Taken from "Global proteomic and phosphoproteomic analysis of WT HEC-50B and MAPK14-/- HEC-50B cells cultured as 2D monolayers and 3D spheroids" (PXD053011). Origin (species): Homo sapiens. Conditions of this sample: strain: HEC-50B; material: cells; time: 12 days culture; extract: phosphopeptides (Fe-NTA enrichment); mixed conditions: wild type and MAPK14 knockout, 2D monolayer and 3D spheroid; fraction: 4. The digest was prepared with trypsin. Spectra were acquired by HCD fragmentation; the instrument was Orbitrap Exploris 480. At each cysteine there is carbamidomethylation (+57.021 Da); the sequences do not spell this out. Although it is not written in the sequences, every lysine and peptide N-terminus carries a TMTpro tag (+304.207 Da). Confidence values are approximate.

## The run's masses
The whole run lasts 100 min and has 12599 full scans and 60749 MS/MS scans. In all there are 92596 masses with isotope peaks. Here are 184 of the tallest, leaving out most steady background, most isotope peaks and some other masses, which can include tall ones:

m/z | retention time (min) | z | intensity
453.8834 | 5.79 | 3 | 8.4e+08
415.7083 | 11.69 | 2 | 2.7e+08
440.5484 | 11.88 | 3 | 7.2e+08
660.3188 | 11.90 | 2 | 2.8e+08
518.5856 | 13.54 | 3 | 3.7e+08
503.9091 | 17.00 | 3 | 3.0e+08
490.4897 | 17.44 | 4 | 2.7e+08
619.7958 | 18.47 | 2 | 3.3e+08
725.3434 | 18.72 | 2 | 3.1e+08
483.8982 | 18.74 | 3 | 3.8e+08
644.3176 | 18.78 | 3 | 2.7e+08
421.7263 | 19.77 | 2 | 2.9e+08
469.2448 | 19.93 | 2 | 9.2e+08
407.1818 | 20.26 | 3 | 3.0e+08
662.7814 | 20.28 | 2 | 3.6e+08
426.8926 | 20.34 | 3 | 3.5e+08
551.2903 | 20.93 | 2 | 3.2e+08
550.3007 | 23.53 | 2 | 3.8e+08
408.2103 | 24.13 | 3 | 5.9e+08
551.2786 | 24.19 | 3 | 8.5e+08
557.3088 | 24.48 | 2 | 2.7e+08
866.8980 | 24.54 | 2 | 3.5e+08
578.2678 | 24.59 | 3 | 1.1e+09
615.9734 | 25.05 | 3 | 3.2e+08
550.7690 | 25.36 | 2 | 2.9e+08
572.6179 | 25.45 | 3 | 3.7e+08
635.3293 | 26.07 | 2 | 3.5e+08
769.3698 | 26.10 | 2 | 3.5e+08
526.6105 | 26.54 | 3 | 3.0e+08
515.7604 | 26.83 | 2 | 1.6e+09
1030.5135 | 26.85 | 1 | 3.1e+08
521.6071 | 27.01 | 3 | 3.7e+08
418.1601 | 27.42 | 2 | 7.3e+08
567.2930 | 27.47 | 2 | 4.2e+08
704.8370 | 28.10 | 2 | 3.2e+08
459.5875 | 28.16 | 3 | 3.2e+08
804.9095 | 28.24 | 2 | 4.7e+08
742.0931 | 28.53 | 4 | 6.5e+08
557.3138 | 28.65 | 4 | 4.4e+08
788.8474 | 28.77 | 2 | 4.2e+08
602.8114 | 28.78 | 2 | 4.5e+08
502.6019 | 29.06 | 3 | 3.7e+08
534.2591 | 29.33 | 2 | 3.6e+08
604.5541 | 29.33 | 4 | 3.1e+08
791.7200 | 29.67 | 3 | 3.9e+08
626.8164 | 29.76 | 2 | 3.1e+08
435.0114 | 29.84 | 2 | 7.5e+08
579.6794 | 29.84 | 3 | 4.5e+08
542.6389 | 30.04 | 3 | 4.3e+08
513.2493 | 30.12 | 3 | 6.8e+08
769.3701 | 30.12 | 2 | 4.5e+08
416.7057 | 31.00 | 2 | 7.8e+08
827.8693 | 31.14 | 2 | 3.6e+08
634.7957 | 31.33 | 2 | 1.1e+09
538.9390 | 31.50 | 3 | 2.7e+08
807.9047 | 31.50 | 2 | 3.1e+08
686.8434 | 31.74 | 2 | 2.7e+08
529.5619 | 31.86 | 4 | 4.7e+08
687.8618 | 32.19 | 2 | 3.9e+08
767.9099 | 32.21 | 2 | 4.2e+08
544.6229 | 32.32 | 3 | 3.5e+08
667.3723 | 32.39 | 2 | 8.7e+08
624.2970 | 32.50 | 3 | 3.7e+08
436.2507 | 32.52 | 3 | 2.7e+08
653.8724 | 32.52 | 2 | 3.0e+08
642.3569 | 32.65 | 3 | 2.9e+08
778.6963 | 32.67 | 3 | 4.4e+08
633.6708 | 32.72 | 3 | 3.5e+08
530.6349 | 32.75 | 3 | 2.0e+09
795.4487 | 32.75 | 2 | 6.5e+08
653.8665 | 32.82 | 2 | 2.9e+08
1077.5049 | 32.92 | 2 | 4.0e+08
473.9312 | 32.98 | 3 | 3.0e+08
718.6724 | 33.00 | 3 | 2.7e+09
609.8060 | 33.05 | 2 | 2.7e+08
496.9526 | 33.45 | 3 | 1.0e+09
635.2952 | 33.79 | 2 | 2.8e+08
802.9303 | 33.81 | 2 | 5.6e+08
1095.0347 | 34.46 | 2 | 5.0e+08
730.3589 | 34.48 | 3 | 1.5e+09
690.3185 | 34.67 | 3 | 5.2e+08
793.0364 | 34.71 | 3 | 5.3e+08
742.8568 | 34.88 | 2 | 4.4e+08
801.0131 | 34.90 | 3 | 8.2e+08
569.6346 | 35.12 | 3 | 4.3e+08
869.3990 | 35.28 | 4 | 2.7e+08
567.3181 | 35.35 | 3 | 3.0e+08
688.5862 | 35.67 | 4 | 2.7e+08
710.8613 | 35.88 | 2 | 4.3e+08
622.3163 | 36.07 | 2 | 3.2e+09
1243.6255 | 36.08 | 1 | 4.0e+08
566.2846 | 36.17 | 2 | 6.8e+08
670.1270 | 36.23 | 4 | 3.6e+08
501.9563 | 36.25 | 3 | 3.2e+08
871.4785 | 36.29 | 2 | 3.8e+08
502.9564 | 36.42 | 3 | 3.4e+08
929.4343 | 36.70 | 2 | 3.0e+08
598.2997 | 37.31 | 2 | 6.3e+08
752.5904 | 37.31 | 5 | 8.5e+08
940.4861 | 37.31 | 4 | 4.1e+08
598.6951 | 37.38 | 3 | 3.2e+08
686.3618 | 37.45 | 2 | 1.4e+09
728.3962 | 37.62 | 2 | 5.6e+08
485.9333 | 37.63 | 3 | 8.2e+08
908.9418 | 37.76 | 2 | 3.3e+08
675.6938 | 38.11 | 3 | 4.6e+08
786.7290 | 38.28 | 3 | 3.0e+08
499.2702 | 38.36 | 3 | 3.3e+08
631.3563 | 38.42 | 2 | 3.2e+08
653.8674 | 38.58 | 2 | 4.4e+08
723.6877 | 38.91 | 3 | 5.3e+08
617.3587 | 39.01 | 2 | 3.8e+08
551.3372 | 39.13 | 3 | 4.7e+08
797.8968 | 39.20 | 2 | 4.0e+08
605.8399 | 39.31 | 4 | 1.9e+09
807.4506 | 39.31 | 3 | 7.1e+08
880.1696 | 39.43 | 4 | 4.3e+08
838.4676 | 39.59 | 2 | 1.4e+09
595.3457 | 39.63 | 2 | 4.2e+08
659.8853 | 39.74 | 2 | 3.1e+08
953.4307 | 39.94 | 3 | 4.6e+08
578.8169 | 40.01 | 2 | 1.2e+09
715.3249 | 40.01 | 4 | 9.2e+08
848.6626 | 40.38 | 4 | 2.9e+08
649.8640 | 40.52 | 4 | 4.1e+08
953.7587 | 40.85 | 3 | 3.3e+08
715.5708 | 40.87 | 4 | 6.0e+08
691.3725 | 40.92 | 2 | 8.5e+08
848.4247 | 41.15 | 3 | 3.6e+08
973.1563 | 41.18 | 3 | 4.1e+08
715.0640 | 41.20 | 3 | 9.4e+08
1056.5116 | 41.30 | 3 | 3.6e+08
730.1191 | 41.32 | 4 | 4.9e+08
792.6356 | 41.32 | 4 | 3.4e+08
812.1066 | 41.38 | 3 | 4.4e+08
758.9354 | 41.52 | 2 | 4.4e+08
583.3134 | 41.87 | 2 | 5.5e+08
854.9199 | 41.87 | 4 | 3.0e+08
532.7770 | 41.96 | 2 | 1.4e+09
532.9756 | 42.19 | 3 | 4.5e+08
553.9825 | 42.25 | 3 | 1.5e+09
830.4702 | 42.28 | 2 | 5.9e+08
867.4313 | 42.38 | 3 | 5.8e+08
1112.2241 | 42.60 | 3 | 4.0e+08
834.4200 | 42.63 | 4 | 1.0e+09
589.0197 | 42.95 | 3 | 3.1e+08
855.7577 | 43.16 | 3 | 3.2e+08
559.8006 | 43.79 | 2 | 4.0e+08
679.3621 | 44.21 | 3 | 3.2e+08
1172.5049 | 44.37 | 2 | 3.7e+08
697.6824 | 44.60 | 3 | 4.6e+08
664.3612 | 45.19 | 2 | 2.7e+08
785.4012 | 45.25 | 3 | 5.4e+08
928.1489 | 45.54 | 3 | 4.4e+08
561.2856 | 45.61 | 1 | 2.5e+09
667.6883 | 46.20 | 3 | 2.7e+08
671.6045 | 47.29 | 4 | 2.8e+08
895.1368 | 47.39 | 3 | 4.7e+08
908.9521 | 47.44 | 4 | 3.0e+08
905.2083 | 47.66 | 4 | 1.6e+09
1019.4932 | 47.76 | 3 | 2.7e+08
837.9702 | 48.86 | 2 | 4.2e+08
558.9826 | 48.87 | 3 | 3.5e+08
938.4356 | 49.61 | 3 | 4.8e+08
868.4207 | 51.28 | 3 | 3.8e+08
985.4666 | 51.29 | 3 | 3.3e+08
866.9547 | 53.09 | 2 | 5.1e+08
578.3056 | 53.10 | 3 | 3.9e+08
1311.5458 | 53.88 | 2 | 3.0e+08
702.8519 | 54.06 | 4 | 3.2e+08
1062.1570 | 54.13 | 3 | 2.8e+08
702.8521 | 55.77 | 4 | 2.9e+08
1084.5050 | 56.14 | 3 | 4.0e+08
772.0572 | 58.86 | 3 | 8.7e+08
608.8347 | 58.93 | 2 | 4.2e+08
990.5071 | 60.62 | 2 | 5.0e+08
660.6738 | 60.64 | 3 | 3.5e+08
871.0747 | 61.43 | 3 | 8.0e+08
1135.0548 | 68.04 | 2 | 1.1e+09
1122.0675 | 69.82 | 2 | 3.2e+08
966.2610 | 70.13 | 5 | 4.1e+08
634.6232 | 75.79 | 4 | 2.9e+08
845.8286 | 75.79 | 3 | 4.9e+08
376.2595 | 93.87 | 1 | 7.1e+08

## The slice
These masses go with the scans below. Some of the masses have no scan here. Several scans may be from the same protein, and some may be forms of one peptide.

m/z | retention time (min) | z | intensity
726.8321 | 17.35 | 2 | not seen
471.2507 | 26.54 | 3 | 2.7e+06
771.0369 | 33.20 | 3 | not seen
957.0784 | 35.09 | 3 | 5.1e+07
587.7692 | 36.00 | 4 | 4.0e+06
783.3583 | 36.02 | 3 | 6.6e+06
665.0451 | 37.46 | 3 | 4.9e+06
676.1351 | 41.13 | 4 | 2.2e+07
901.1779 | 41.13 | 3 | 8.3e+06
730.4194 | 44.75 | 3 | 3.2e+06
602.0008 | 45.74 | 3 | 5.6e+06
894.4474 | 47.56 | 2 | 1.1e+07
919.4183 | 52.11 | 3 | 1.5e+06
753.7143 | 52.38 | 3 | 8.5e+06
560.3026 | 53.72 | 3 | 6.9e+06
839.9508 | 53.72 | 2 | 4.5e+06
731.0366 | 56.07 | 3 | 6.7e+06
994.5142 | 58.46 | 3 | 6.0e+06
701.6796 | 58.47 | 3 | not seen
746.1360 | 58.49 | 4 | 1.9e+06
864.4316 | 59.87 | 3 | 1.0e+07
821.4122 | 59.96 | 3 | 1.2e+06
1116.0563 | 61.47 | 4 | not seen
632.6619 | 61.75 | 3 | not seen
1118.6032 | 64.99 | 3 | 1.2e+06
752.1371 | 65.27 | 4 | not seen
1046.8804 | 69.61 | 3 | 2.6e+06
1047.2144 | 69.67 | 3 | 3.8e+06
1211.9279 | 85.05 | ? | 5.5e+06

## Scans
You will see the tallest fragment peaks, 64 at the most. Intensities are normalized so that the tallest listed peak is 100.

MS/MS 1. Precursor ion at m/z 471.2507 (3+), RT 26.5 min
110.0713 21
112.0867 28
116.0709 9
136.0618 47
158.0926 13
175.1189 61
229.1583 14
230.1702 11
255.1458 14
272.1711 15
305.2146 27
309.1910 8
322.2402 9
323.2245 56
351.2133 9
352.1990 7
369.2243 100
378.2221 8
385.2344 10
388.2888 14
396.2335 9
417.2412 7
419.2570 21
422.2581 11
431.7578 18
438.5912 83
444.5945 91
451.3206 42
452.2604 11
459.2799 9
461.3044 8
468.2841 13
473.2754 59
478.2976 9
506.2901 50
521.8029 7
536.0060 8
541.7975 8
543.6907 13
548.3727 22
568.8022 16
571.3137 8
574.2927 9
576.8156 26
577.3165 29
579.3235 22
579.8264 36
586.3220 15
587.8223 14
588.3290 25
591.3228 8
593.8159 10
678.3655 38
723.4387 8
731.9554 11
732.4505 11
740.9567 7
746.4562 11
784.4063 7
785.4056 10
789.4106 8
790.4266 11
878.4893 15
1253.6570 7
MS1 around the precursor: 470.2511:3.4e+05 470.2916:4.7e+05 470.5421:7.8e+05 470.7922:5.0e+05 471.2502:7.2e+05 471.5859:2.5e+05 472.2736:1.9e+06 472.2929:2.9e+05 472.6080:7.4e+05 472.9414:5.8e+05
Possible sequences: {"NSISRT(ph)PPR": "99%"}
From: Katanin p80 WD40 repeat-containing subunit B1 (KATNB1, Q9BVA0)
Identified fragments:
112.0867  R-NH3 immonium
158.0926  y1-NH3
175.1189  y1
255.1458  y2-NH3
272.1711  y2
305.2146  tag ion
351.2133  y3-H2O
352.1990  y3-NH3
369.2243  y3
419.2570  b1
431.7578  b5²⁺
438.5912  parent-H3PO4³⁺
452.2604  y4-H3PO4
473.2754  b6-H3PO4²⁺
478.2976  a2
506.2901  b2
521.8029  b7-H3PO4²⁺

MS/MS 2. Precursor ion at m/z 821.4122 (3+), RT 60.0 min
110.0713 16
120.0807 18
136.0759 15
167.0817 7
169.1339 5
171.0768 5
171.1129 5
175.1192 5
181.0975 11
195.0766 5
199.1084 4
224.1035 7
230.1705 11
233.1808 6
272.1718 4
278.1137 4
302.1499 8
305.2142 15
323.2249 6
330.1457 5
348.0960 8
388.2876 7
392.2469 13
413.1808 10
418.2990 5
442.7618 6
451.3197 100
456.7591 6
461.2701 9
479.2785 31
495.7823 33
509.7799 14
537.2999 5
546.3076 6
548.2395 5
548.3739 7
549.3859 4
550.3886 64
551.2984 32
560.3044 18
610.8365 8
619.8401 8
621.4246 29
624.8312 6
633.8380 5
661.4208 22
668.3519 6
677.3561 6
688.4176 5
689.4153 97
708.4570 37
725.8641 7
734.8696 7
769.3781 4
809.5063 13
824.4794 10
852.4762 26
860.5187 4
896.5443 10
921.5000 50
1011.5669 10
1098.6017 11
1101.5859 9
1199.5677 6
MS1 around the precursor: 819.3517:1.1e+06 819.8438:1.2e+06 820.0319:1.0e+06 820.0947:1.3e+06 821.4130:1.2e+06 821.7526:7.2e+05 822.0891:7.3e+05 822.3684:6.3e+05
Possible sequences: {"SSPLYS(ph)PTFSDSTSAVK": "99%"}
From: Microtubule-associated protein 1B (MAP1B, P46821)
Identified fragments:
120.0807  F immonium
136.0759  Y immonium
171.1129  int. AV
181.0975  int. PT-H2O
199.1084  int. PT
305.2142  tag ion
392.2469  b1
451.3197  y1
461.2701  b2-H2O
479.2785  b2
548.2395  int. PTFSD
550.3886  y2
621.4246  y3
661.4208  a4
689.4153  b4
708.4570  y4
809.5063  y5
824.4794  a5
852.4762  b5
896.5443  y6
921.5000  b6-H3PO4
1011.5669  y7
1098.6017  y8
1199.5677  b8-H2O

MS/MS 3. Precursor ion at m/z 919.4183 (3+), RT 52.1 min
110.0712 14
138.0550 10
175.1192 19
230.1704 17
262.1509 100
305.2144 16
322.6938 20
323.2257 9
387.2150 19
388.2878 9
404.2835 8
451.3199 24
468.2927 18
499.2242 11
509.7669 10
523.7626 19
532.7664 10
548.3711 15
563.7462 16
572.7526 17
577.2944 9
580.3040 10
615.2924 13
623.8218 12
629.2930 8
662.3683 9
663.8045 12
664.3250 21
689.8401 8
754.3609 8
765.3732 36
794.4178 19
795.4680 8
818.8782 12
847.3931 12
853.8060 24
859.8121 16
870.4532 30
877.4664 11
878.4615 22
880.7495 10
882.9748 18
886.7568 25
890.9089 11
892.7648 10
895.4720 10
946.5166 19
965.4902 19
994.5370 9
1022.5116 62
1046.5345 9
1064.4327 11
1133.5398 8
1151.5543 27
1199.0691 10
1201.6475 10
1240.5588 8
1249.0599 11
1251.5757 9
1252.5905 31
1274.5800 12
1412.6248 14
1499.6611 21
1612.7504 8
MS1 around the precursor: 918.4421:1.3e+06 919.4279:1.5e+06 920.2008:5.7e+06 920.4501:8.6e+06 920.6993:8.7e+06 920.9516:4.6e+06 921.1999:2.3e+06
Possible sequences: {"RNS(ph)EGSELSCTEGSLTSSLDSR": "98%"}
From: Rho GTPase-activating protein 21 (ARHGAP21, Q5T5U3)
Identified fragments:
175.1192  y1
262.1509  y2
305.2144  tag ion
322.6938  b3-H3PO4²⁺
387.2150  b4-H3PO4²⁺
499.2242  b6-H2O²⁺
523.7626  b7-H3PO4²⁺
563.7462  b7-H2O²⁺
572.7526  b7²⁺
577.2944  y5
580.3040  b8-H3PO4²⁺
623.8218  b9-H3PO4²⁺
629.2930  b8²⁺
663.8045  b9-H2O²⁺
664.3250  y6
754.3609  b11-H3PO4²⁺
765.3732  y7
818.8782  b12-H3PO4²⁺
847.3931  b13-H3PO4²⁺
878.4615  y8
886.7568  parent-H3PO4³⁺
890.9089  b14-H3PO4²⁺
965.4902  y9
1022.5116  y10
1133.5398  y11-H2O
1151.5543  y11
1199.0691  b20-H3PO4²⁺
1240.5588  b8-NH3
1252.5905  y12
1412.6248  y13
1499.6611  y14
1612.7504  y15

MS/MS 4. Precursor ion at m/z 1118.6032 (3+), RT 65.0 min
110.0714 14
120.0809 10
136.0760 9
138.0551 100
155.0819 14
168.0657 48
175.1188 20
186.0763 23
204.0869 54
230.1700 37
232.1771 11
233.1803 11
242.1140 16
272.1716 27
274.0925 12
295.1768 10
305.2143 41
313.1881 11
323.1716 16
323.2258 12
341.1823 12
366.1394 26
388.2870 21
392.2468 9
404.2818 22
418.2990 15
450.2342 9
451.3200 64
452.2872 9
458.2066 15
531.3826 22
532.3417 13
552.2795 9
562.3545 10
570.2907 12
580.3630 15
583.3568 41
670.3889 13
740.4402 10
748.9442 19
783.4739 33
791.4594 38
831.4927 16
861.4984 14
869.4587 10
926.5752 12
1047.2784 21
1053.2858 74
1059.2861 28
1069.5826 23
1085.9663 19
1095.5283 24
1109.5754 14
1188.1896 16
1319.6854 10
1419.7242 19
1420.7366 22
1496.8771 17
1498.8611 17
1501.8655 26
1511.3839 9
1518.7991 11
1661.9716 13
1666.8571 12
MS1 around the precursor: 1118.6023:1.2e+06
Possible sequences: {"VQSLEGEKLS(ph)PKS(ph)DISPLTPR": "98%"}
From: Microtubule-associated protein 1B (MAP1B, P46821)
Identified fragments:
175.1188  y1
272.1716  y2
305.2143  tag ion
404.2818  b1
532.3417  b2
583.3568  y5
670.3889  y6
740.4402  b8²⁺
748.9442  y11-H3PO4²⁺
783.4739  y7
831.4927  b10-H3PO4²⁺
861.4984  b5
1496.8771  y11-H3PO4
1661.9716  b10-H3PO4

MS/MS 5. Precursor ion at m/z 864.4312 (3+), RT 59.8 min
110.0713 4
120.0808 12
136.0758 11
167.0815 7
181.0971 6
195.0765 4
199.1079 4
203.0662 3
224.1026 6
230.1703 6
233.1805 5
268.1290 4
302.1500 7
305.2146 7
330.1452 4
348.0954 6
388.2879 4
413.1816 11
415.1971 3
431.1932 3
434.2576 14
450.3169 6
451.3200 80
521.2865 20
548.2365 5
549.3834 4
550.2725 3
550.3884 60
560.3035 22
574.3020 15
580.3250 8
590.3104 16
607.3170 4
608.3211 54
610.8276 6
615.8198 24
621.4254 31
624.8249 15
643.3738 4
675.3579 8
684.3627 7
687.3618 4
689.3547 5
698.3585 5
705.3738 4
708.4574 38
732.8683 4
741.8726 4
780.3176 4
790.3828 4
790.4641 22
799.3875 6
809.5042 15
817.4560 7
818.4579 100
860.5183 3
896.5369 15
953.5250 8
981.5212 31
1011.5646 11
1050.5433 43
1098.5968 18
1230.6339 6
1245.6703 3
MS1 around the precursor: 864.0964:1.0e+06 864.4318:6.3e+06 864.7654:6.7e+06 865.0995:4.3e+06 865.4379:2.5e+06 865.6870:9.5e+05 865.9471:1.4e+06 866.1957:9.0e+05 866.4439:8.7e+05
Compared with scan 2, the neutral mass is about 129.06 Da heavier. Recurring here: that scan's y1, y2, y3, y4, y5, y6, y7 and y8. Shifted by that mass: that scan's b2 to 608.3211 (b3 here), b4 to 818.4579 (b5 here), b5 to 981.5212 (b6 here).
Possible sequences: {"ESSPLYS(ph)PTFSDSTSAVK": "98%"}
From: Microtubule-associated protein 1B (MAP1B, P46821)
Identified fragments:
120.0808  F immonium
136.0758  Y immonium
181.0971  int. PT-H2O
199.1079  int. PT
203.0662  int. SD
305.2146  tag ion
434.2576  b1
451.3200  y1
521.2865  b2
548.2365  int. PTFSD
550.3884  y2
580.3250  a3
590.3104  b3-H2O
608.3211  b3
621.4254  y3
687.3618  b4-H2O
705.3738  b4
708.4574  y4
790.4641  a5
809.5042  y5
818.4579  b5
896.5369  y6
953.5250  a6
981.5212  b6
1011.5646  y7
1050.5433  b7-H3PO4
1098.5968  y8
1245.6703  y9

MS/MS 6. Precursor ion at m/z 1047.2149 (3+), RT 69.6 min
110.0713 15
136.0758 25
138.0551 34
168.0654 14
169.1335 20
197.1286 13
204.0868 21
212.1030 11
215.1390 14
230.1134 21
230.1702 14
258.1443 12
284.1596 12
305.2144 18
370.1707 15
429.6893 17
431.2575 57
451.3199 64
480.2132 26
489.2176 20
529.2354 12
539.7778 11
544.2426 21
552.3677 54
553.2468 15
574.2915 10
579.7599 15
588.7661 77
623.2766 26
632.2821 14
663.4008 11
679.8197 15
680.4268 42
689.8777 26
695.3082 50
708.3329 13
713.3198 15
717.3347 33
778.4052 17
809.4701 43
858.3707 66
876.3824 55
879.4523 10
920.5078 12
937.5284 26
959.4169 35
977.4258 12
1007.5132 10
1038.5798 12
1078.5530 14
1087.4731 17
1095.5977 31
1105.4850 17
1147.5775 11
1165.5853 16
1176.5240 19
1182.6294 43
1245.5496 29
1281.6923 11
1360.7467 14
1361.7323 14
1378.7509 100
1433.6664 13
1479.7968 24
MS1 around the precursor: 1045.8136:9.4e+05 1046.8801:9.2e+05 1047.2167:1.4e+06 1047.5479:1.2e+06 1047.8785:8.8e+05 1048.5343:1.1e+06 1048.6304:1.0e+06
Possible sequences: {"GS(ph)PSYTQASLGLLTPVSGTQEQTK at M+1": "99%"}
From: Zinc finger transcription factor Trps1 (TRPS1, Q9UHF7)
Identified fragments:
136.0758  Y immonium
169.1335  int. PV-CO
197.1286  int. PV
212.1030  int. TQ-H2O
215.1390  int. LT
230.1134  int. TQ
258.1443  int. SLG
284.1596  int. PVS
305.2144  tag ion
431.2575  b2-H3PO4
451.3199  y1
529.2354  b2
552.3677  y2
663.4008  y3-NH3
680.4268  y3
689.8777  y10²⁺
695.3082  b4-H2O
713.3198  b4
778.4052  b5-H3PO4
809.4701  y4
858.3707  b5-H2O
876.3824  b5
879.4523  b6-H3PO4
920.5078  y5-NH3
937.5284  y5
959.4169  b6-H2O
977.4258  b6
1007.5132  b7-H3PO4
1038.5798  y6
1078.5530  b8-H3PO4
1087.4731  b7-H2O
1095.5977  y7
1105.4850  b7
1165.5853  b9-H3PO4
1176.5240  b8
1182.6294  y8
1245.5496  b9-H2O
1281.6923  y9
1360.7467  y10-H2O
1361.7323  y10-NH3
1378.7509  y10
1433.6664  b11
1479.7968  y11

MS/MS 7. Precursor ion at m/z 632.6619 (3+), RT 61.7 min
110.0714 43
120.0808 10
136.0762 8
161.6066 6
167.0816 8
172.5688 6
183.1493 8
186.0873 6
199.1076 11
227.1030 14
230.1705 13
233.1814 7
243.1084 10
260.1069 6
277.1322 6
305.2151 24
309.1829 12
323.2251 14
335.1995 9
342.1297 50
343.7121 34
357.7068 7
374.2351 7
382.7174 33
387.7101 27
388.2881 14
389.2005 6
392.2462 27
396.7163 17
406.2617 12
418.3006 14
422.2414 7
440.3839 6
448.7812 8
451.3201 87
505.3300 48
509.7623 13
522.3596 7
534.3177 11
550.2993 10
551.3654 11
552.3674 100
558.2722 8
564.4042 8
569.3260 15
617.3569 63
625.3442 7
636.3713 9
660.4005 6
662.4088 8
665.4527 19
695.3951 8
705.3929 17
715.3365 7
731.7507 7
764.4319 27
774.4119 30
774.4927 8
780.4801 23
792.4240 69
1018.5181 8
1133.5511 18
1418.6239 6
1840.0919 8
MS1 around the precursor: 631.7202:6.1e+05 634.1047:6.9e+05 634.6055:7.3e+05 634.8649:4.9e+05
Possible sequences: {"SLMS(ph)SPEDLTK": "55%", "SLMSS(ph)PEDLTK": "45%"}
From: Microtubule-associated protein 1B (MAP1B, P46821)
Identified fragments (top candidate):
305.2151  tag ion
342.1297  int. PED
392.2462  b1
451.3201  y1
505.3300  b2
552.3674  y2
636.3713  b3
665.4527  y3
705.3929  b4-H3PO4
780.4801  y4
792.4240  b5-H3PO4
1018.5181  b7-H3PO4
1133.5511  b8-H3PO4

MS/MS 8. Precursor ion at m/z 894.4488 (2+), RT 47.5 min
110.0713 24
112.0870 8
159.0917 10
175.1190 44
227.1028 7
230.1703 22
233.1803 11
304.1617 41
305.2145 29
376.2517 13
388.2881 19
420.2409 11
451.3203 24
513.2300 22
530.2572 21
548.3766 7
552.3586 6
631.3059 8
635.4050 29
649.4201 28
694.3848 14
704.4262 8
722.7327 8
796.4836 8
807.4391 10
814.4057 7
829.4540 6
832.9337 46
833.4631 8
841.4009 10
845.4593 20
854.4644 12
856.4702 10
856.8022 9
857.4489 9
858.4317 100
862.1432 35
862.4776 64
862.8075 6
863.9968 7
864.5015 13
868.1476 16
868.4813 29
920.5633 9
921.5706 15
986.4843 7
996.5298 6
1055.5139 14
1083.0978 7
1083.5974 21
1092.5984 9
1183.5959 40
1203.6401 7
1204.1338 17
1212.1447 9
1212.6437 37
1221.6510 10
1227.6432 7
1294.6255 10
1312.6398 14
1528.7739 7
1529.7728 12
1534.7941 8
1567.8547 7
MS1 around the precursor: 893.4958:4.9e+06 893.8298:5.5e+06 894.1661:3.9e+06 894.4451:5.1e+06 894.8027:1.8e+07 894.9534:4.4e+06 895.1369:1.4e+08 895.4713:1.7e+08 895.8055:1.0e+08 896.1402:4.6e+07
Possible sequences: {"AGFNYES(ph)PSK": "90%"}
From: Zinc finger transcription factor Trps1 (TRPS1, Q9UHF7)
Identified fragments:
305.2145  tag ion
376.2517  b1
451.3203  y1
635.4050  y3
694.3848  b4
704.4262  y4-H3PO4
829.4540  a5
833.4631  y5-H3PO4
845.4593  parent-H3PO4²⁺
857.4489  b5
986.4843  b6
996.5298  y6-H3PO4
1055.5139  b7-H3PO4

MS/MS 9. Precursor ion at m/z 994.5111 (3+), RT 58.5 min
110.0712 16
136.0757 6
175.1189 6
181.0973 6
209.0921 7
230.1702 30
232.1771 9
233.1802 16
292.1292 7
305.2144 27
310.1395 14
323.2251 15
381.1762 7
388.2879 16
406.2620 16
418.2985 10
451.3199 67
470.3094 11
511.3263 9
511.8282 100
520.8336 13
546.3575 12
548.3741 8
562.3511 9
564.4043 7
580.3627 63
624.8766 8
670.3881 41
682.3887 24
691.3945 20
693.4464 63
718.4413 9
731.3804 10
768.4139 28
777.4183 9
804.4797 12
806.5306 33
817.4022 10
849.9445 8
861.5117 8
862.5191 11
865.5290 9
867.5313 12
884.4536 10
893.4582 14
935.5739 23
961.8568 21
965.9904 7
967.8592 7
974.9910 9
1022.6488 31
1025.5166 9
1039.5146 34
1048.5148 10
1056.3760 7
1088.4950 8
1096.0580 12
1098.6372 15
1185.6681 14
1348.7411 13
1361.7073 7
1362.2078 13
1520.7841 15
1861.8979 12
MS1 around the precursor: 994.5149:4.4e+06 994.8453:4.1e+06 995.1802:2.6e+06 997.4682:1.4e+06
Possible sequences: {"TTKT(ph)PEDGDYSYEIIEK": "98%"}
From: Microtubule-associated protein 1B (MAP1B, P46821)
Identified fragments:
136.0757  Y immonium
305.2144  tag ion
406.2620  b1
451.3199  y1
470.3094  b3²⁺
511.8282  b4-H3PO4²⁺
562.3511  y2-H2O
580.3627  y2
624.8766  b6-H3PO4²⁺
682.3887  b7-H3PO4²⁺
693.4464  y3
731.3804  b7²⁺
768.4139  b9-H3PO4²⁺
806.5306  y4
817.4022  b9²⁺
849.9445  b10-H3PO4²⁺
893.4582  b11-H3PO4²⁺
935.5739  y5
961.8568  parent-H3PO4³⁺
974.9910  b12-H3PO4²⁺
1022.6488  b4-H3PO4
1039.5146  b13-H3PO4²⁺
1088.4950  b13²⁺
1096.0580  b14-H3PO4²⁺
1098.6372  y6
1185.6681  y7
1348.7411  y8
1520.7841  y10
1861.8979  y13

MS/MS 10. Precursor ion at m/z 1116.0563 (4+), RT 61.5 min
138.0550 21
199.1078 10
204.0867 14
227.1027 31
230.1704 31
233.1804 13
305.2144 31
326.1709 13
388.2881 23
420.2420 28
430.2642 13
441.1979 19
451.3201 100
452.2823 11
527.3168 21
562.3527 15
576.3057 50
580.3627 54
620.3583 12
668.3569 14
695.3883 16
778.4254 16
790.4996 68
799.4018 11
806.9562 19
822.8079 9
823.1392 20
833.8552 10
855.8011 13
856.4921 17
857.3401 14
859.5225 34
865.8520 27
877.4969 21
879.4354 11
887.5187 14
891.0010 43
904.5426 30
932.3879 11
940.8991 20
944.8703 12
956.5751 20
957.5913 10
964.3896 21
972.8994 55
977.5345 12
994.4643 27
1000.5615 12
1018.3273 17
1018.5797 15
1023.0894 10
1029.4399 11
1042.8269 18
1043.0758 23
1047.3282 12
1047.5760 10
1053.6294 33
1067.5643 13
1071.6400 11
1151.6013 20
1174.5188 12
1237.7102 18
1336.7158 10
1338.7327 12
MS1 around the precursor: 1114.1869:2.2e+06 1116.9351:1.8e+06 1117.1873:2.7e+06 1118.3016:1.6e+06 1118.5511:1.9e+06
Possible sequences: {"DSISAVSSEKVS(ph)PSKS(ph)PSLS(ph)PSPPS(ph)PLEK": "55%", "DSISAVSSEKVS(ph)PSKS(ph)PS(ph)LSPSPPS(ph)PLEK": "15%", "DSISAVSSEKVS(ph)PS(ph)KSPSLS(ph)PSPPS(ph)PLEK": "10%", "DSISAVSSEKVS(ph)PS(ph)KS(ph)PSLSPSPPS(ph)PLEK": "10%"}
From: Microtubule-associated protein 1B (MAP1B, P46821)
Identified fragments (top candidate):
305.2144  tag ion
420.2420  b1
430.2642  y5-H3PO4²⁺
451.3201  y1
527.3168  y7-H3PO4²⁺
562.3527  y2-H2O
576.3057  y7²⁺
580.3627  y2
620.3583  b3
778.4254  b5
790.4996  y4
806.9562  b10²⁺
856.4921  b11²⁺
859.5225  y5-H3PO4
877.4969  b6
891.0010  b12-H3PO4²⁺
956.5751  y6-H3PO4
1053.6294  y7-H3PO4
1151.6013  y7
1237.7102  y9-H3PO4

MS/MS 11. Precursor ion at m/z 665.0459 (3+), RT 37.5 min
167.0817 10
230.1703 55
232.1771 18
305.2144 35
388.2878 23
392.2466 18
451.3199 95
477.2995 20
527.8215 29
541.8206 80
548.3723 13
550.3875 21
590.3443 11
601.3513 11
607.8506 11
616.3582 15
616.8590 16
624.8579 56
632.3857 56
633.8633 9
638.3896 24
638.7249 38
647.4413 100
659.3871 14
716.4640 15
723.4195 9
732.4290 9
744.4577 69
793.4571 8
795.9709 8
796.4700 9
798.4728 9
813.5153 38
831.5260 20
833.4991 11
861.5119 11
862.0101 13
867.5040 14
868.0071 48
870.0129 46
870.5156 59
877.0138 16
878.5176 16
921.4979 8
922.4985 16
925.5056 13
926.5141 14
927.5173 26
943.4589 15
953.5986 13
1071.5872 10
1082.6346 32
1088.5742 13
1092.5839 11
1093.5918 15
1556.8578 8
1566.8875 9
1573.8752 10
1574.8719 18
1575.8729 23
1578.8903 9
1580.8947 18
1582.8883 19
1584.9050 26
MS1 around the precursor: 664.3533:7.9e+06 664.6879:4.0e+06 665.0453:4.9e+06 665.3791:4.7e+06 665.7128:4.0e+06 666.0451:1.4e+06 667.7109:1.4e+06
Possible sequences: {"SKEEPS(ph)PVK": "99%"}
From: Microtubule-associated protein 1B (MAP1B, P46821)
Identified fragments:
305.2144  tag ion
392.2466  b1
451.3199  y1
477.2995  b3²⁺
541.8206  b4²⁺
550.3875  y2
590.3443  b5²⁺
624.8579  b6-H3PO4²⁺
632.3857  parent-H3PO4³⁺
647.4413  y3
716.4640  y4-H3PO4
813.5153  y5-H3PO4
953.5986  b3
1082.6346  b4

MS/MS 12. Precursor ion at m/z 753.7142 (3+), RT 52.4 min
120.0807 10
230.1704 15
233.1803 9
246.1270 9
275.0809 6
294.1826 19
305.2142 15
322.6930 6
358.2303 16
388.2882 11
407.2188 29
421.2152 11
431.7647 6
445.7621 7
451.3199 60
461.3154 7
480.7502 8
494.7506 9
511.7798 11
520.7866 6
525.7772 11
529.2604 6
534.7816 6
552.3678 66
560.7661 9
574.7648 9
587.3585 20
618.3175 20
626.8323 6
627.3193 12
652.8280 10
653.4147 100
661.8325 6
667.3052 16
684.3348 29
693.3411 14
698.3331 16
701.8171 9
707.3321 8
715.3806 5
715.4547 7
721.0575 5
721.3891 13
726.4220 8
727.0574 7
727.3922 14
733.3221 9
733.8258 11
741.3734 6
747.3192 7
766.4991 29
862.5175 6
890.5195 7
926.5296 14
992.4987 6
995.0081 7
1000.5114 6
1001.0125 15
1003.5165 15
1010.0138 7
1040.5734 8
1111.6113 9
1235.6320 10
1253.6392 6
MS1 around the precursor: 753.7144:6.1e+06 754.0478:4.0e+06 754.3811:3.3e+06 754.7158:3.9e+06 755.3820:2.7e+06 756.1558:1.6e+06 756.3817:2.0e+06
Possible sequences: {"RGS(ph)GVFCANCLTTK": "99%"}
From: Zinc finger transcription factor Trps1 (TRPS1, Q9UHF7)
Identified fragments:
120.0807  F immonium
275.0809  int. NC
294.1826  b3-H3PO4²⁺
305.2142  tag ion
322.6930  b4-H3PO4²⁺
421.2152  b5²⁺
445.7621  b6-H3PO4²⁺
451.3199  y1
461.3154  b1
494.7506  b6²⁺
511.7798  y6-H2O²⁺
520.7866  y6²⁺
525.7772  b7-H3PO4²⁺
552.3678  y2
574.7648  b7²⁺
587.3585  b3-H3PO4
618.3175  b9-H3PO4²⁺
627.3193  y8-H2O²⁺
653.4147  y3
667.3052  b9²⁺
698.3331  b10-H3PO4²⁺
721.0575  parent-H3PO4³⁺
721.3891  parent-H3PO4³⁺ M+1
747.3192  b10²⁺
766.4991  y4
890.5195  b6-H3PO4
926.5296  y5
1040.5734  y6
1111.6113  y7
1235.6320  b9-H3PO4
1253.6392  y8-H2O

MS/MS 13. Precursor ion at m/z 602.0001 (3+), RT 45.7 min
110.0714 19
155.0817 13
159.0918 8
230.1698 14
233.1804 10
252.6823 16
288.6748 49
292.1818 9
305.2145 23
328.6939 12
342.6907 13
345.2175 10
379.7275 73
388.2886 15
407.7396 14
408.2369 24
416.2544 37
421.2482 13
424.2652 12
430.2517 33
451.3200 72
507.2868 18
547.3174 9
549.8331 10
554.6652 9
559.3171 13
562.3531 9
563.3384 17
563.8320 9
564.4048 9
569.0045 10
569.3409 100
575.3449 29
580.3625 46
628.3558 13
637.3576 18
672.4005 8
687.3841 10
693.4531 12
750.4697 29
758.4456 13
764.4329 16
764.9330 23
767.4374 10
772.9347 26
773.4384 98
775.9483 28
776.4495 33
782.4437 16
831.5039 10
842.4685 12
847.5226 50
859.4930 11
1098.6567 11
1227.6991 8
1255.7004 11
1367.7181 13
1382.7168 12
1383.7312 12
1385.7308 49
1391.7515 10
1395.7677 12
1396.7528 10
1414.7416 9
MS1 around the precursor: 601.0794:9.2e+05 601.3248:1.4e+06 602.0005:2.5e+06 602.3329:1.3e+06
Possible sequences: {"RDLS(ph)TPGLEK": "90%", "RDLST(ph)PGLEK": "10%"}
From: Microtubule-associated protein 1B (MAP1B, P46821)
Identified fragments (top candidate):
155.0817  int. PG
288.6748  b2²⁺
305.2145  tag ion
345.2175  b3²⁺
379.7275  b4-H3PO4²⁺
424.2652  y5²⁺
430.2517  b5-H3PO4²⁺
451.3200  y1
507.2868  b7-H3PO4²⁺
559.3171  b2-NH3
562.3531  y2-H2O
563.3384  y2-NH3
563.8320  b8-H3PO4²⁺
569.3409  parent-H3PO4³⁺
580.3625  y2
628.3558  b9-H3PO4²⁺
672.4005  b3-NH3
693.4531  y3
750.4697  y4
758.4456  b4-H3PO4
847.5226  y5
859.4930  b5-H3PO4
1255.7004  b9-H3PO4

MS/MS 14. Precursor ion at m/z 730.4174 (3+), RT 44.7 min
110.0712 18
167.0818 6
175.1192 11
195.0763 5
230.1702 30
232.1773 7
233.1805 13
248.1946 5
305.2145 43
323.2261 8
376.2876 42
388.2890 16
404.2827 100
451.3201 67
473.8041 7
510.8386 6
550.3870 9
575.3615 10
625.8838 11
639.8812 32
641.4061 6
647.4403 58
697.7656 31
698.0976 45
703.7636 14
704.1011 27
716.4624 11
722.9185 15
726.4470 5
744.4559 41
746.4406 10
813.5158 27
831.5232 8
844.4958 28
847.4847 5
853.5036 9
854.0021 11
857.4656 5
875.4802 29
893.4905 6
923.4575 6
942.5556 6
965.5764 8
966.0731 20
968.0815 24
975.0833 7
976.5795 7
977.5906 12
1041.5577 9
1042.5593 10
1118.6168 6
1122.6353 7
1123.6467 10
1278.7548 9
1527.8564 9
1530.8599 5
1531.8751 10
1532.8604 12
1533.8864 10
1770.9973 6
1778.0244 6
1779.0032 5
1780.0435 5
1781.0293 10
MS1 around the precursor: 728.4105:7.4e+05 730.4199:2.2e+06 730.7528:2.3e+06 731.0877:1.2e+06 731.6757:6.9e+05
Relative to scan 11, this peptide measures about 196.11 Da heavier. Recurring here: scan 11's y1, y2 and y3. Moved by the same mass, divided by the ion's charge: that scan's b3²⁺ to 575.3615 (b5²⁺ here), b4 to 1278.7548 (b6 here), b4²⁺ to 639.8812 (b6²⁺ here).
Possible sequences: {"VPSKEEPS(ph)PVK": "99%"}
From: Microtubule-associated protein 1B (MAP1B, P46821)
Identified fragments:
305.2145  tag ion
376.2876  a1
404.2827  b1
451.3201  y1
510.8386  b4²⁺
550.3870  y2
575.3615  b5²⁺
639.8812  b6²⁺
647.4403  y3
697.7656  parent-H3PO4³⁺
698.0976  parent-H3PO4³⁺ M+1
716.4624  y4-H3PO4
722.9185  b8-H3PO4²⁺
746.4406  int. PSKE
813.5158  y5-H3PO4
844.4958  y10-H3PO4²⁺
875.4802  int. PSKEE
893.4905  y10²⁺
942.5556  y6-H3PO4
1278.7548  b6

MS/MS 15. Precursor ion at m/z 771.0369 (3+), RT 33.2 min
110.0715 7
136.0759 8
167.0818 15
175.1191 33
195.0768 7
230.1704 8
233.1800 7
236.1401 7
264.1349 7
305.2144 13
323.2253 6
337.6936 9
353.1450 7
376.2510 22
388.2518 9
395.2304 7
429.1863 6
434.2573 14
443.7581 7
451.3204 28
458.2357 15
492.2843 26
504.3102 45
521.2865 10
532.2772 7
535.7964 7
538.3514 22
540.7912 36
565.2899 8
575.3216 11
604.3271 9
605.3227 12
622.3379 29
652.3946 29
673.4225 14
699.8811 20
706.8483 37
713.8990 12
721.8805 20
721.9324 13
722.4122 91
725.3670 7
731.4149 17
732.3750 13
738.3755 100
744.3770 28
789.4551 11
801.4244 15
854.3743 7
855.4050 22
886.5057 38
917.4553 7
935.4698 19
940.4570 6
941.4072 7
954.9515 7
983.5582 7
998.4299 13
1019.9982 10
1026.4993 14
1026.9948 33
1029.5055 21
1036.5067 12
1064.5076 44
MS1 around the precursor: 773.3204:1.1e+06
Possible sequences: {"ESTPSEEPS(ph)PPHNSK": "90%"}
From: Rho GTPase-activating protein 21 (ARHGAP21, Q5T5U3)
Identified fragments:
110.0715  H immonium
305.2144  tag ion
395.2304  y4²⁺
434.2573  b1
443.7581  y5²⁺
451.3204  y1
492.2843  y6²⁺
521.2865  b2
538.3514  y2
575.3216  y8-H3PO4²⁺
604.3271  b3-H2O
622.3379  b3
652.3946  y3
789.4551  y4
886.5057  y5
917.4553  b6-H2O
935.4698  b6
983.5582  y6
1036.5067  a7
1064.5076  b7

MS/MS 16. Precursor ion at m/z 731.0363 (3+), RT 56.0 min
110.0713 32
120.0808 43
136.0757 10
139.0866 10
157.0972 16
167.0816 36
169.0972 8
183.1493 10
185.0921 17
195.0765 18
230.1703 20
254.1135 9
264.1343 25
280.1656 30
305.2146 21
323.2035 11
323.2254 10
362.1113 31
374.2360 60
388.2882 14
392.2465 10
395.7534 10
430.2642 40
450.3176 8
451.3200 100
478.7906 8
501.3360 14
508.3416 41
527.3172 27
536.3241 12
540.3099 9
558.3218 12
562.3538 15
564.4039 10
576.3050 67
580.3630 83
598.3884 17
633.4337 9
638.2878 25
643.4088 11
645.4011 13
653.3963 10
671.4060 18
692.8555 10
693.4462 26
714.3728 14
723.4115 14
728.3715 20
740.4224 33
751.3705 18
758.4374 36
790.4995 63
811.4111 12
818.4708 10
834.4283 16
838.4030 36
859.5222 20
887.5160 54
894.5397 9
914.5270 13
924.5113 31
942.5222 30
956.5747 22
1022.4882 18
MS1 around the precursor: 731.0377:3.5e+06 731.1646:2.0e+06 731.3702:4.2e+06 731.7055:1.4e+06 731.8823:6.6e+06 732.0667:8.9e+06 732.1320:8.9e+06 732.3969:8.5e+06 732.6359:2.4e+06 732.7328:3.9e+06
Possible sequences: {"S(ph)PSLSPSPPS(ph)PLEK": "90%", "SPS(ph)LSPSPPS(ph)PLEK": "5%"}
From: Microtubule-associated protein 1B (MAP1B, P46821)
Identified fragments (top candidate):
157.0972  int. PS-CO
167.0816  int. PS-H2O
185.0921  int. PS
305.2146  tag ion
362.1113  int. PPS(ph)
395.7534  y4²⁺
430.2642  y5-H3PO4²⁺
451.3200  y1
478.7906  y6-H3PO4²⁺
527.3172  y7-H3PO4²⁺
558.3218  b3-H3PO4
562.3538  y2-H2O
576.3050  y7²⁺
580.3630  y2
638.2878  b3-H2O
671.4060  b4-H3PO4
693.4462  y3
751.3705  b4-H2O
758.4374  b5-H3PO4
790.4995  y4
838.4030  b5-H2O
859.5222  y5-H3PO4
942.5222  b7-H3PO4
956.5747  y6-H3PO4
1022.4882  b7-H2O

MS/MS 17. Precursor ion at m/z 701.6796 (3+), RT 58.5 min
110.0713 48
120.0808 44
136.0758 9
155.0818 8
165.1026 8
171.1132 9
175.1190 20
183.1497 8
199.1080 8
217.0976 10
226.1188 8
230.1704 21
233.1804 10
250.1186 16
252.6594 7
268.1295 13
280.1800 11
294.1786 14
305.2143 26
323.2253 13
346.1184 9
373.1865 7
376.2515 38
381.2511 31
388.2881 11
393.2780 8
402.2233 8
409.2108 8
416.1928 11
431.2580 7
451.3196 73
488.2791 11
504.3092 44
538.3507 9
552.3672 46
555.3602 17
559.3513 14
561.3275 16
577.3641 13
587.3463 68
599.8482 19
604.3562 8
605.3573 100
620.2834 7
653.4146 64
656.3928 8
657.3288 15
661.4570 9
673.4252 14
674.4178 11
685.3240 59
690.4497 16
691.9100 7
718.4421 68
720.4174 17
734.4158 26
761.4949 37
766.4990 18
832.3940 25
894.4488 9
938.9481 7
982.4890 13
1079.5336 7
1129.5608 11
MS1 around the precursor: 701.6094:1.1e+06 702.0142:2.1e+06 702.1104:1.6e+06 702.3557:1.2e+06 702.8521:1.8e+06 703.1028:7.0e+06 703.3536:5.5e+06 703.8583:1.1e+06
Compared with scan 12, the neutral mass is about 156.10 Da lighter. Recurring here: scan 12's y1, y2, y3 and y4.
Possible sequences: {"GS(ph)GVFCANCLTTK": "99%"}
From: Zinc finger transcription factor Trps1 (TRPS1, Q9UHF7)
Identified fragments:
120.0808  F immonium
305.2143  tag ion
346.1184  int. CAN
431.2580  b2-H3PO4
451.3196  y1
488.2791  b3-H3PO4
552.3672  y2
587.3463  b4-H3PO4
653.4146  y3
657.3288  a4
685.3240  b4
734.4158  b5-H3PO4
766.4990  y4
832.3940  b5
894.4488  b6-H3PO4
1079.5336  b8-H3PO4

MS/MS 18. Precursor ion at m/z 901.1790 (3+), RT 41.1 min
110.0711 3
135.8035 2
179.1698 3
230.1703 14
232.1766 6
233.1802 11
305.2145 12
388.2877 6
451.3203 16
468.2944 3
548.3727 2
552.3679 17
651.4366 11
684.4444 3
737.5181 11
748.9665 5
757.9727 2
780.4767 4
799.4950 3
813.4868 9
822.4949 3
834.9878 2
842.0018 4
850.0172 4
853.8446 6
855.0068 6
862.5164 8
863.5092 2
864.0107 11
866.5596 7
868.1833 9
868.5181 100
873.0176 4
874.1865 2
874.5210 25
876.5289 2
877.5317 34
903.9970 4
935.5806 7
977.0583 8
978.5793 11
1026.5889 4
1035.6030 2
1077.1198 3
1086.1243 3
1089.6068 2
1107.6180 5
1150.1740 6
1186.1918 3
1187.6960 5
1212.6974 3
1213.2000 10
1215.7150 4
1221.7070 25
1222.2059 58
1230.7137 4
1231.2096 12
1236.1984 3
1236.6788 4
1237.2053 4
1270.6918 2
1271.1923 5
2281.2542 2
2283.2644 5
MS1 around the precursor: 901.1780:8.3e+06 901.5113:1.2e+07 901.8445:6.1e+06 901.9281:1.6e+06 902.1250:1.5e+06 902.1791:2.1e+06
Possible sequences: {"KES(ph)KEETPEVTK": "99%"}
From: Microtubule-associated protein 1B (MAP1B, P46821)
Identified fragments:
305.2145  tag ion
451.3203  y1
468.2944  b3-H3PO4²⁺
552.3679  y2
651.4366  y3
684.4444  b4-H3PO4²⁺
737.5181  b1
748.9665  b5-H3PO4²⁺
780.4767  y4
813.4868  b6-H3PO4²⁺
834.9878  y9²⁺
864.0107  b7-H3PO4²⁺
866.5596  b2
868.5181  parent-H3PO4³⁺
877.5317  y5
903.9970  b7-H2O²⁺
935.5806  b3-H3PO4
977.0583  b9-H3PO4²⁺
978.5793  y6
1026.5889  b10-H3PO4²⁺
1077.1198  b11-H3PO4²⁺
1089.6068  y7-H2O
1107.6180  y7

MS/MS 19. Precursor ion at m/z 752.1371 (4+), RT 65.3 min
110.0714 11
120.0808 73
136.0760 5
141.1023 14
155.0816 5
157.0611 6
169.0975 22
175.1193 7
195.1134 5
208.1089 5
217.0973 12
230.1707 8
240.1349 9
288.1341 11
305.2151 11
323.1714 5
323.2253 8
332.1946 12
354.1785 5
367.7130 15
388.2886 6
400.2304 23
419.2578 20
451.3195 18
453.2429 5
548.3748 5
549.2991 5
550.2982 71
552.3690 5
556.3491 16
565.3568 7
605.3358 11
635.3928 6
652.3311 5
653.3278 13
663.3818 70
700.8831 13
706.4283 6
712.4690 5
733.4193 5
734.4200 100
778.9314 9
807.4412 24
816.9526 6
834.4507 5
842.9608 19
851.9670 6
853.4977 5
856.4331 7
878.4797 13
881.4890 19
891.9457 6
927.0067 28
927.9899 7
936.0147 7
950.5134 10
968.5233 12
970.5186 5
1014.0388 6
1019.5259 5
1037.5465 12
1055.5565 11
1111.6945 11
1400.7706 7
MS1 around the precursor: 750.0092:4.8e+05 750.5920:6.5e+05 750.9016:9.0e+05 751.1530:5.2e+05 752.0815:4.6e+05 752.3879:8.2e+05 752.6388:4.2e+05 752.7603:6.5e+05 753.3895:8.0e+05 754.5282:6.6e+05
Possible sequences: {"NMLAFSSPAAGGVCEPLKS(ph)PQR": "99%"}
From: Zinc finger transcription factor Trps1 (TRPS1, Q9UHF7)
Identified fragments:
120.0808  F immonium
141.1023  int. PA-CO
169.0975  int. PA
175.1193  y1
240.1349  int. PAA
305.2151  tag ion
332.1946  int. LAF
354.1785  int. PAAGG
400.2304  y3
419.2578  b1
453.2429  int. PAAGGV
550.2982  b2
556.3491  y7-H3PO4²⁺
605.3358  y7²⁺
635.3928  a3
663.3818  b3
700.8831  y9-H3PO4²⁺
706.4283  a4
734.4200  b4
778.9314  y11-H3PO4²⁺
807.4412  y12-H3PO4²⁺
842.9608  y13-H3PO4²⁺
853.4977  a5
856.4331  y12²⁺
878.4797  y14-H3PO4²⁺
881.4890  b5
891.9457  y13²⁺
927.0067  y15-H3PO4²⁺
950.5134  b6-H2O
968.5233  b6
970.5186  y16-H3PO4²⁺
1014.0388  y17-H3PO4²⁺
1037.5465  b7-H2O
1055.5565  b7
1111.6945  y7-H3PO4
1400.7706  y9-H3PO4

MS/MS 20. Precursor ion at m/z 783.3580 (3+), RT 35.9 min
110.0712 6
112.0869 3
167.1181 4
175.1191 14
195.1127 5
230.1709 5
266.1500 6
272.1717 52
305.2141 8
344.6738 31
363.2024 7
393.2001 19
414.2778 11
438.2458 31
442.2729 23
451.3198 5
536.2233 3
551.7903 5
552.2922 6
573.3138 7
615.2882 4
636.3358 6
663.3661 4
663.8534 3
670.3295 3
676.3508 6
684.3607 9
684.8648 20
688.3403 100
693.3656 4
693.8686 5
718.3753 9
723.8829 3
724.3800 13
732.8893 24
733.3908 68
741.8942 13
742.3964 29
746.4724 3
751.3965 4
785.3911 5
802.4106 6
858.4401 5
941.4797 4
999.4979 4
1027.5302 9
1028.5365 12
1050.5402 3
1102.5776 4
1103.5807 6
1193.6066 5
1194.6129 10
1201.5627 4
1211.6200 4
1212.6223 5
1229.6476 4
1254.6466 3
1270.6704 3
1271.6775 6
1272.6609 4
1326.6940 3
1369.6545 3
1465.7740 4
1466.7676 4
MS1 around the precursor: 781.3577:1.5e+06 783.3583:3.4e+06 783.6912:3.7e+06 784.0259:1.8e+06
Possible sequences: {"HMDPPPAPVQDRS(ph)PS(ph)PR": "99%"}
From: Microtubule-associated protein 1B (MAP1B, P46821)
Identified fragments:
110.0712  H immonium
112.0869  R-NH3 immonium
167.1181  int. PP-CO
175.1191  y1
195.1127  int. PP
266.1500  int. PPA
272.1717  y2
305.2141  tag ion
344.6738  b3²⁺
363.2024  int. PPPA
393.2001  b4²⁺
414.2778  a1
438.2458  y4-H3PO4
442.2729  b1
536.2233  y4
573.3138  b2
670.3295  b3-H2O
688.3403  b3
785.3911  b4
1050.5402  b7

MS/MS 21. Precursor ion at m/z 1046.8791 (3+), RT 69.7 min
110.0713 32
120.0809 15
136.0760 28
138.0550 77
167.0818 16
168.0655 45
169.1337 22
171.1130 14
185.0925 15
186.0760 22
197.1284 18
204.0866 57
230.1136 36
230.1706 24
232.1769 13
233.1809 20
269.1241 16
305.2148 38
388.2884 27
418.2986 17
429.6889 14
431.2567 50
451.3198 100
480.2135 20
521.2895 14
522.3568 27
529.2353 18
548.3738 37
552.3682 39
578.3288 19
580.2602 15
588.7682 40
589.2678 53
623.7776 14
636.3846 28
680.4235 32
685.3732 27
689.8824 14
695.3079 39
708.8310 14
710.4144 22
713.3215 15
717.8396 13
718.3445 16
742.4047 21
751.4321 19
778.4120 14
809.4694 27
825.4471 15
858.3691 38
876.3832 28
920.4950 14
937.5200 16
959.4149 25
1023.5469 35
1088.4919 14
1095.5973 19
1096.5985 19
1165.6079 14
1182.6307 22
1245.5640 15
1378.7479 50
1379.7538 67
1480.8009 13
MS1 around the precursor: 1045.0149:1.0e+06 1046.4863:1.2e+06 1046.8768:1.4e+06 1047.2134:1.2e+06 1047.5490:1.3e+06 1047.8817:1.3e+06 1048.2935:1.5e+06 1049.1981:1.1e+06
Possible sequences: {"GS(ph)PSYTQASLGLLTPVSGTQEQTK": "90%"}
From: Zinc finger transcription factor Trps1 (TRPS1, Q9UHF7)
Identified fragments:
136.0760  Y immonium
305.2148  tag ion
431.2567  b2-H3PO4
451.3198  y1
529.2353  b2
552.3682  y2
680.4235  y3
689.8824  y10²⁺
695.3079  b4-H2O
713.3215  b4
778.4120  b5-H3PO4
809.4694  y4
858.3691  b5-H2O
876.3832  b5
920.4950  y5-NH3
937.5200  y5
959.4149  b6-H2O
1095.5973  y7
1096.5985  y7 M+1
1165.6079  y8-NH3
1182.6307  y8
1378.7479  y10
1379.7538  y10 M+1

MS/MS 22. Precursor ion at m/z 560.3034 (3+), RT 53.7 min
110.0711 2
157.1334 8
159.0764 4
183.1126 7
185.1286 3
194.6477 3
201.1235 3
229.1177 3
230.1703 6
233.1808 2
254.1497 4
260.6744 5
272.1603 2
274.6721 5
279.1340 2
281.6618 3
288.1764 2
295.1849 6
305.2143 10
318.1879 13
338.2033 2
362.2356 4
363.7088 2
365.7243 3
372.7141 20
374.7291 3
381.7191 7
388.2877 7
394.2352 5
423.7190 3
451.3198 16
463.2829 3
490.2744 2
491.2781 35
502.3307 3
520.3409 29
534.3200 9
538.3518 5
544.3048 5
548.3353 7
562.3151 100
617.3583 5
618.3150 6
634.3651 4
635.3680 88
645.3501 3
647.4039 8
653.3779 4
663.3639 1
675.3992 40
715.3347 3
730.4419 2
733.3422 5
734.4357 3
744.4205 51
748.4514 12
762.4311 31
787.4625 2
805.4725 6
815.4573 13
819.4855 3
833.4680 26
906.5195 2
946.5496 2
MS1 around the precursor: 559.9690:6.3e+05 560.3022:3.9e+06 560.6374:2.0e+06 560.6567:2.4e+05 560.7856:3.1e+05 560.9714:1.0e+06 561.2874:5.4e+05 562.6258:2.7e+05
Possible sequences: {"GEALSALDS(ph)K": "99%"}
From: Vesicle-trafficking protein SEC22b (SEC22B, O75396)
Identified fragments:
157.1334  int. AL-CO
159.0764  int. SA
183.1126  int. LS-H2O
185.1286  int. AL
201.1235  int. LS
229.1177  int. LD
254.1497  int. ALS-H2O
260.6744  y2-H3PO4²⁺
272.1603  int. ALS
305.2143  tag ion
318.1879  y3-H3PO4²⁺
362.2356  b1
374.7291  y4-H3PO4²⁺
423.7190  y4²⁺
451.3198  y1
463.2829  a2
491.2781  b2
520.3409  y2-H3PO4
534.3200  a3
544.3048  b3-H2O
562.3151  b3
618.3150  y2
635.3680  y3-H3PO4
647.4039  a4
675.3992  b4
715.3347  y3-H2O
733.3422  y3
734.4357  a5
744.4205  b5-H2O
748.4514  y4-H3PO4
762.4311  b5
805.4725  a6
815.4573  b6-H2O
819.4855  y5-H3PO4
833.4680  b6
906.5195  y6-H3PO4
946.5496  b7

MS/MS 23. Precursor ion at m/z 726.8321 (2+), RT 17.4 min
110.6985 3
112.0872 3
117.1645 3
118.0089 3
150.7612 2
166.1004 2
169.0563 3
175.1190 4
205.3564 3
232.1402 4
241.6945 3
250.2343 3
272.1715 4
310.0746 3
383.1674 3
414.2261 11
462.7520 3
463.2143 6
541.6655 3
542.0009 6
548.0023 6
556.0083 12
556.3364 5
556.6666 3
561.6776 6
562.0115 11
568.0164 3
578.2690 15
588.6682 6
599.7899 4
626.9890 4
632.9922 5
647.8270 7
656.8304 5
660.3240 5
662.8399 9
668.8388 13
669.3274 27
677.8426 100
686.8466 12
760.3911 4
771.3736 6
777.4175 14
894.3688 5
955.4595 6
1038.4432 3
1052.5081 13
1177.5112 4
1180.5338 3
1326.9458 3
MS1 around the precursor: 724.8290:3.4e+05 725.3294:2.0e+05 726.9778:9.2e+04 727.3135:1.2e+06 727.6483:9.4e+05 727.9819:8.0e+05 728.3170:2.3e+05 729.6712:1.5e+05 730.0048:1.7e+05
Possible sequences: no reliable match

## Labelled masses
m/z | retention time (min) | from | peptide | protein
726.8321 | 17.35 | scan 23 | unlabelled | -
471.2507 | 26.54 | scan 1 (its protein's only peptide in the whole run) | NSISRT(ph)PPR | KATNB1 (rests on one peptide)
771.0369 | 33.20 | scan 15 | ESTPSEEPS(ph)PPHNSK | ARHGAP21
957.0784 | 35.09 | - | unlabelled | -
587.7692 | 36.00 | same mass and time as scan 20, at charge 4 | HMDPPPAPVQDRS(ph)PS(ph)PR | MAP1B
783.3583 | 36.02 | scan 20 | HMDPPPAPVQDRS(ph)PS(ph)PR | MAP1B
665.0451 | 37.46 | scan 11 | SKEEPS(ph)PVK | MAP1B
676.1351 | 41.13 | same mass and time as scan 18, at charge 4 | KES(ph)KEETPEVTK | MAP1B
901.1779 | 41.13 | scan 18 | KES(ph)KEETPEVTK | MAP1B
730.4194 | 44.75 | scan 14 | VPSKEEPS(ph)PVK | MAP1B
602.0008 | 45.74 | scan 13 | RDLS(ph)TPGLEK (site uncertain) | MAP1B
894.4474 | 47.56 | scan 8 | AGFNYES(ph)PSK | TRPS1
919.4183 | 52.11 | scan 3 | RNS(ph)EGSELSCTEGSLTSSLDSR | ARHGAP21
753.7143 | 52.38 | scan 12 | RGS(ph)GVFCANCLTTK | TRPS1
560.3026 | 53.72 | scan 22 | GEALSALDS(ph)K | SEC22B
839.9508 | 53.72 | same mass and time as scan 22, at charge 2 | GEALSALDS(ph)K | SEC22B
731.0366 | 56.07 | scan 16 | S(ph)PSLSPSPPS(ph)PLEK (site uncertain) | MAP1B
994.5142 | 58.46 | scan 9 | TTKT(ph)PEDGDYSYEIIEK | MAP1B
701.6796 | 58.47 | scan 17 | GS(ph)GVFCANCLTTK | TRPS1
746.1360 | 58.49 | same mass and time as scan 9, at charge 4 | TTKT(ph)PEDGDYSYEIIEK | MAP1B
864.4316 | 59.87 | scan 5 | ESSPLYS(ph)PTFSDSTSAVK | MAP1B
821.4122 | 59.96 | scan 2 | SSPLYS(ph)PTFSDSTSAVK | MAP1B
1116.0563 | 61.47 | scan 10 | DSISAVSSEKVS(ph)PSKS(ph)PSLS(ph)PSPPS(ph)PLEK (site uncertain) | MAP1B
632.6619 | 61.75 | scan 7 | SLMS(ph)SPEDLTK (site uncertain) | MAP1B
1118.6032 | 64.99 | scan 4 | VQSLEGEKLS(ph)PKS(ph)DISPLTPR | MAP1B
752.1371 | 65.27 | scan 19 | NMLAFSSPAAGGVCEPLKS(ph)PQR | TRPS1
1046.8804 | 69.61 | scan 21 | GS(ph)PSYTQASLGLLTPVSGTQEQTK | TRPS1
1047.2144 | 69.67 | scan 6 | GS(ph)PSYTQASLGLLTPVSGTQEQTK at M+1 | TRPS1
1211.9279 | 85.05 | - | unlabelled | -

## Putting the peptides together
- Scans 2, 4, 5, 7, 9, 10, 11, 13, 14, 16, 18 and 20: 12 peptides of Microtubule-associated protein 1B (MAP1B, P46821). These scans cover residues 559-570, 607-617, 828-838, 1241-1269, 1770-1808, 1849-1858, 1929-1945 and 2197-2213 of its 2468 residues.
- Scans 3 and 15: 2 peptides of Rho GTPase-activating protein 21 (ARHGAP21, Q5T5U3). These scans cover residues 1496-1510 and 1667-1688 of its 1958 residues.
- Scans 6, 8, 12, 17, 19 and 21: 5 peptides of Zinc finger transcription factor Trps1 (TRPS1, Q9UHF7). These scans cover residues 84-93, 109-130, 802-825 and 890-903 of its 1281 residues.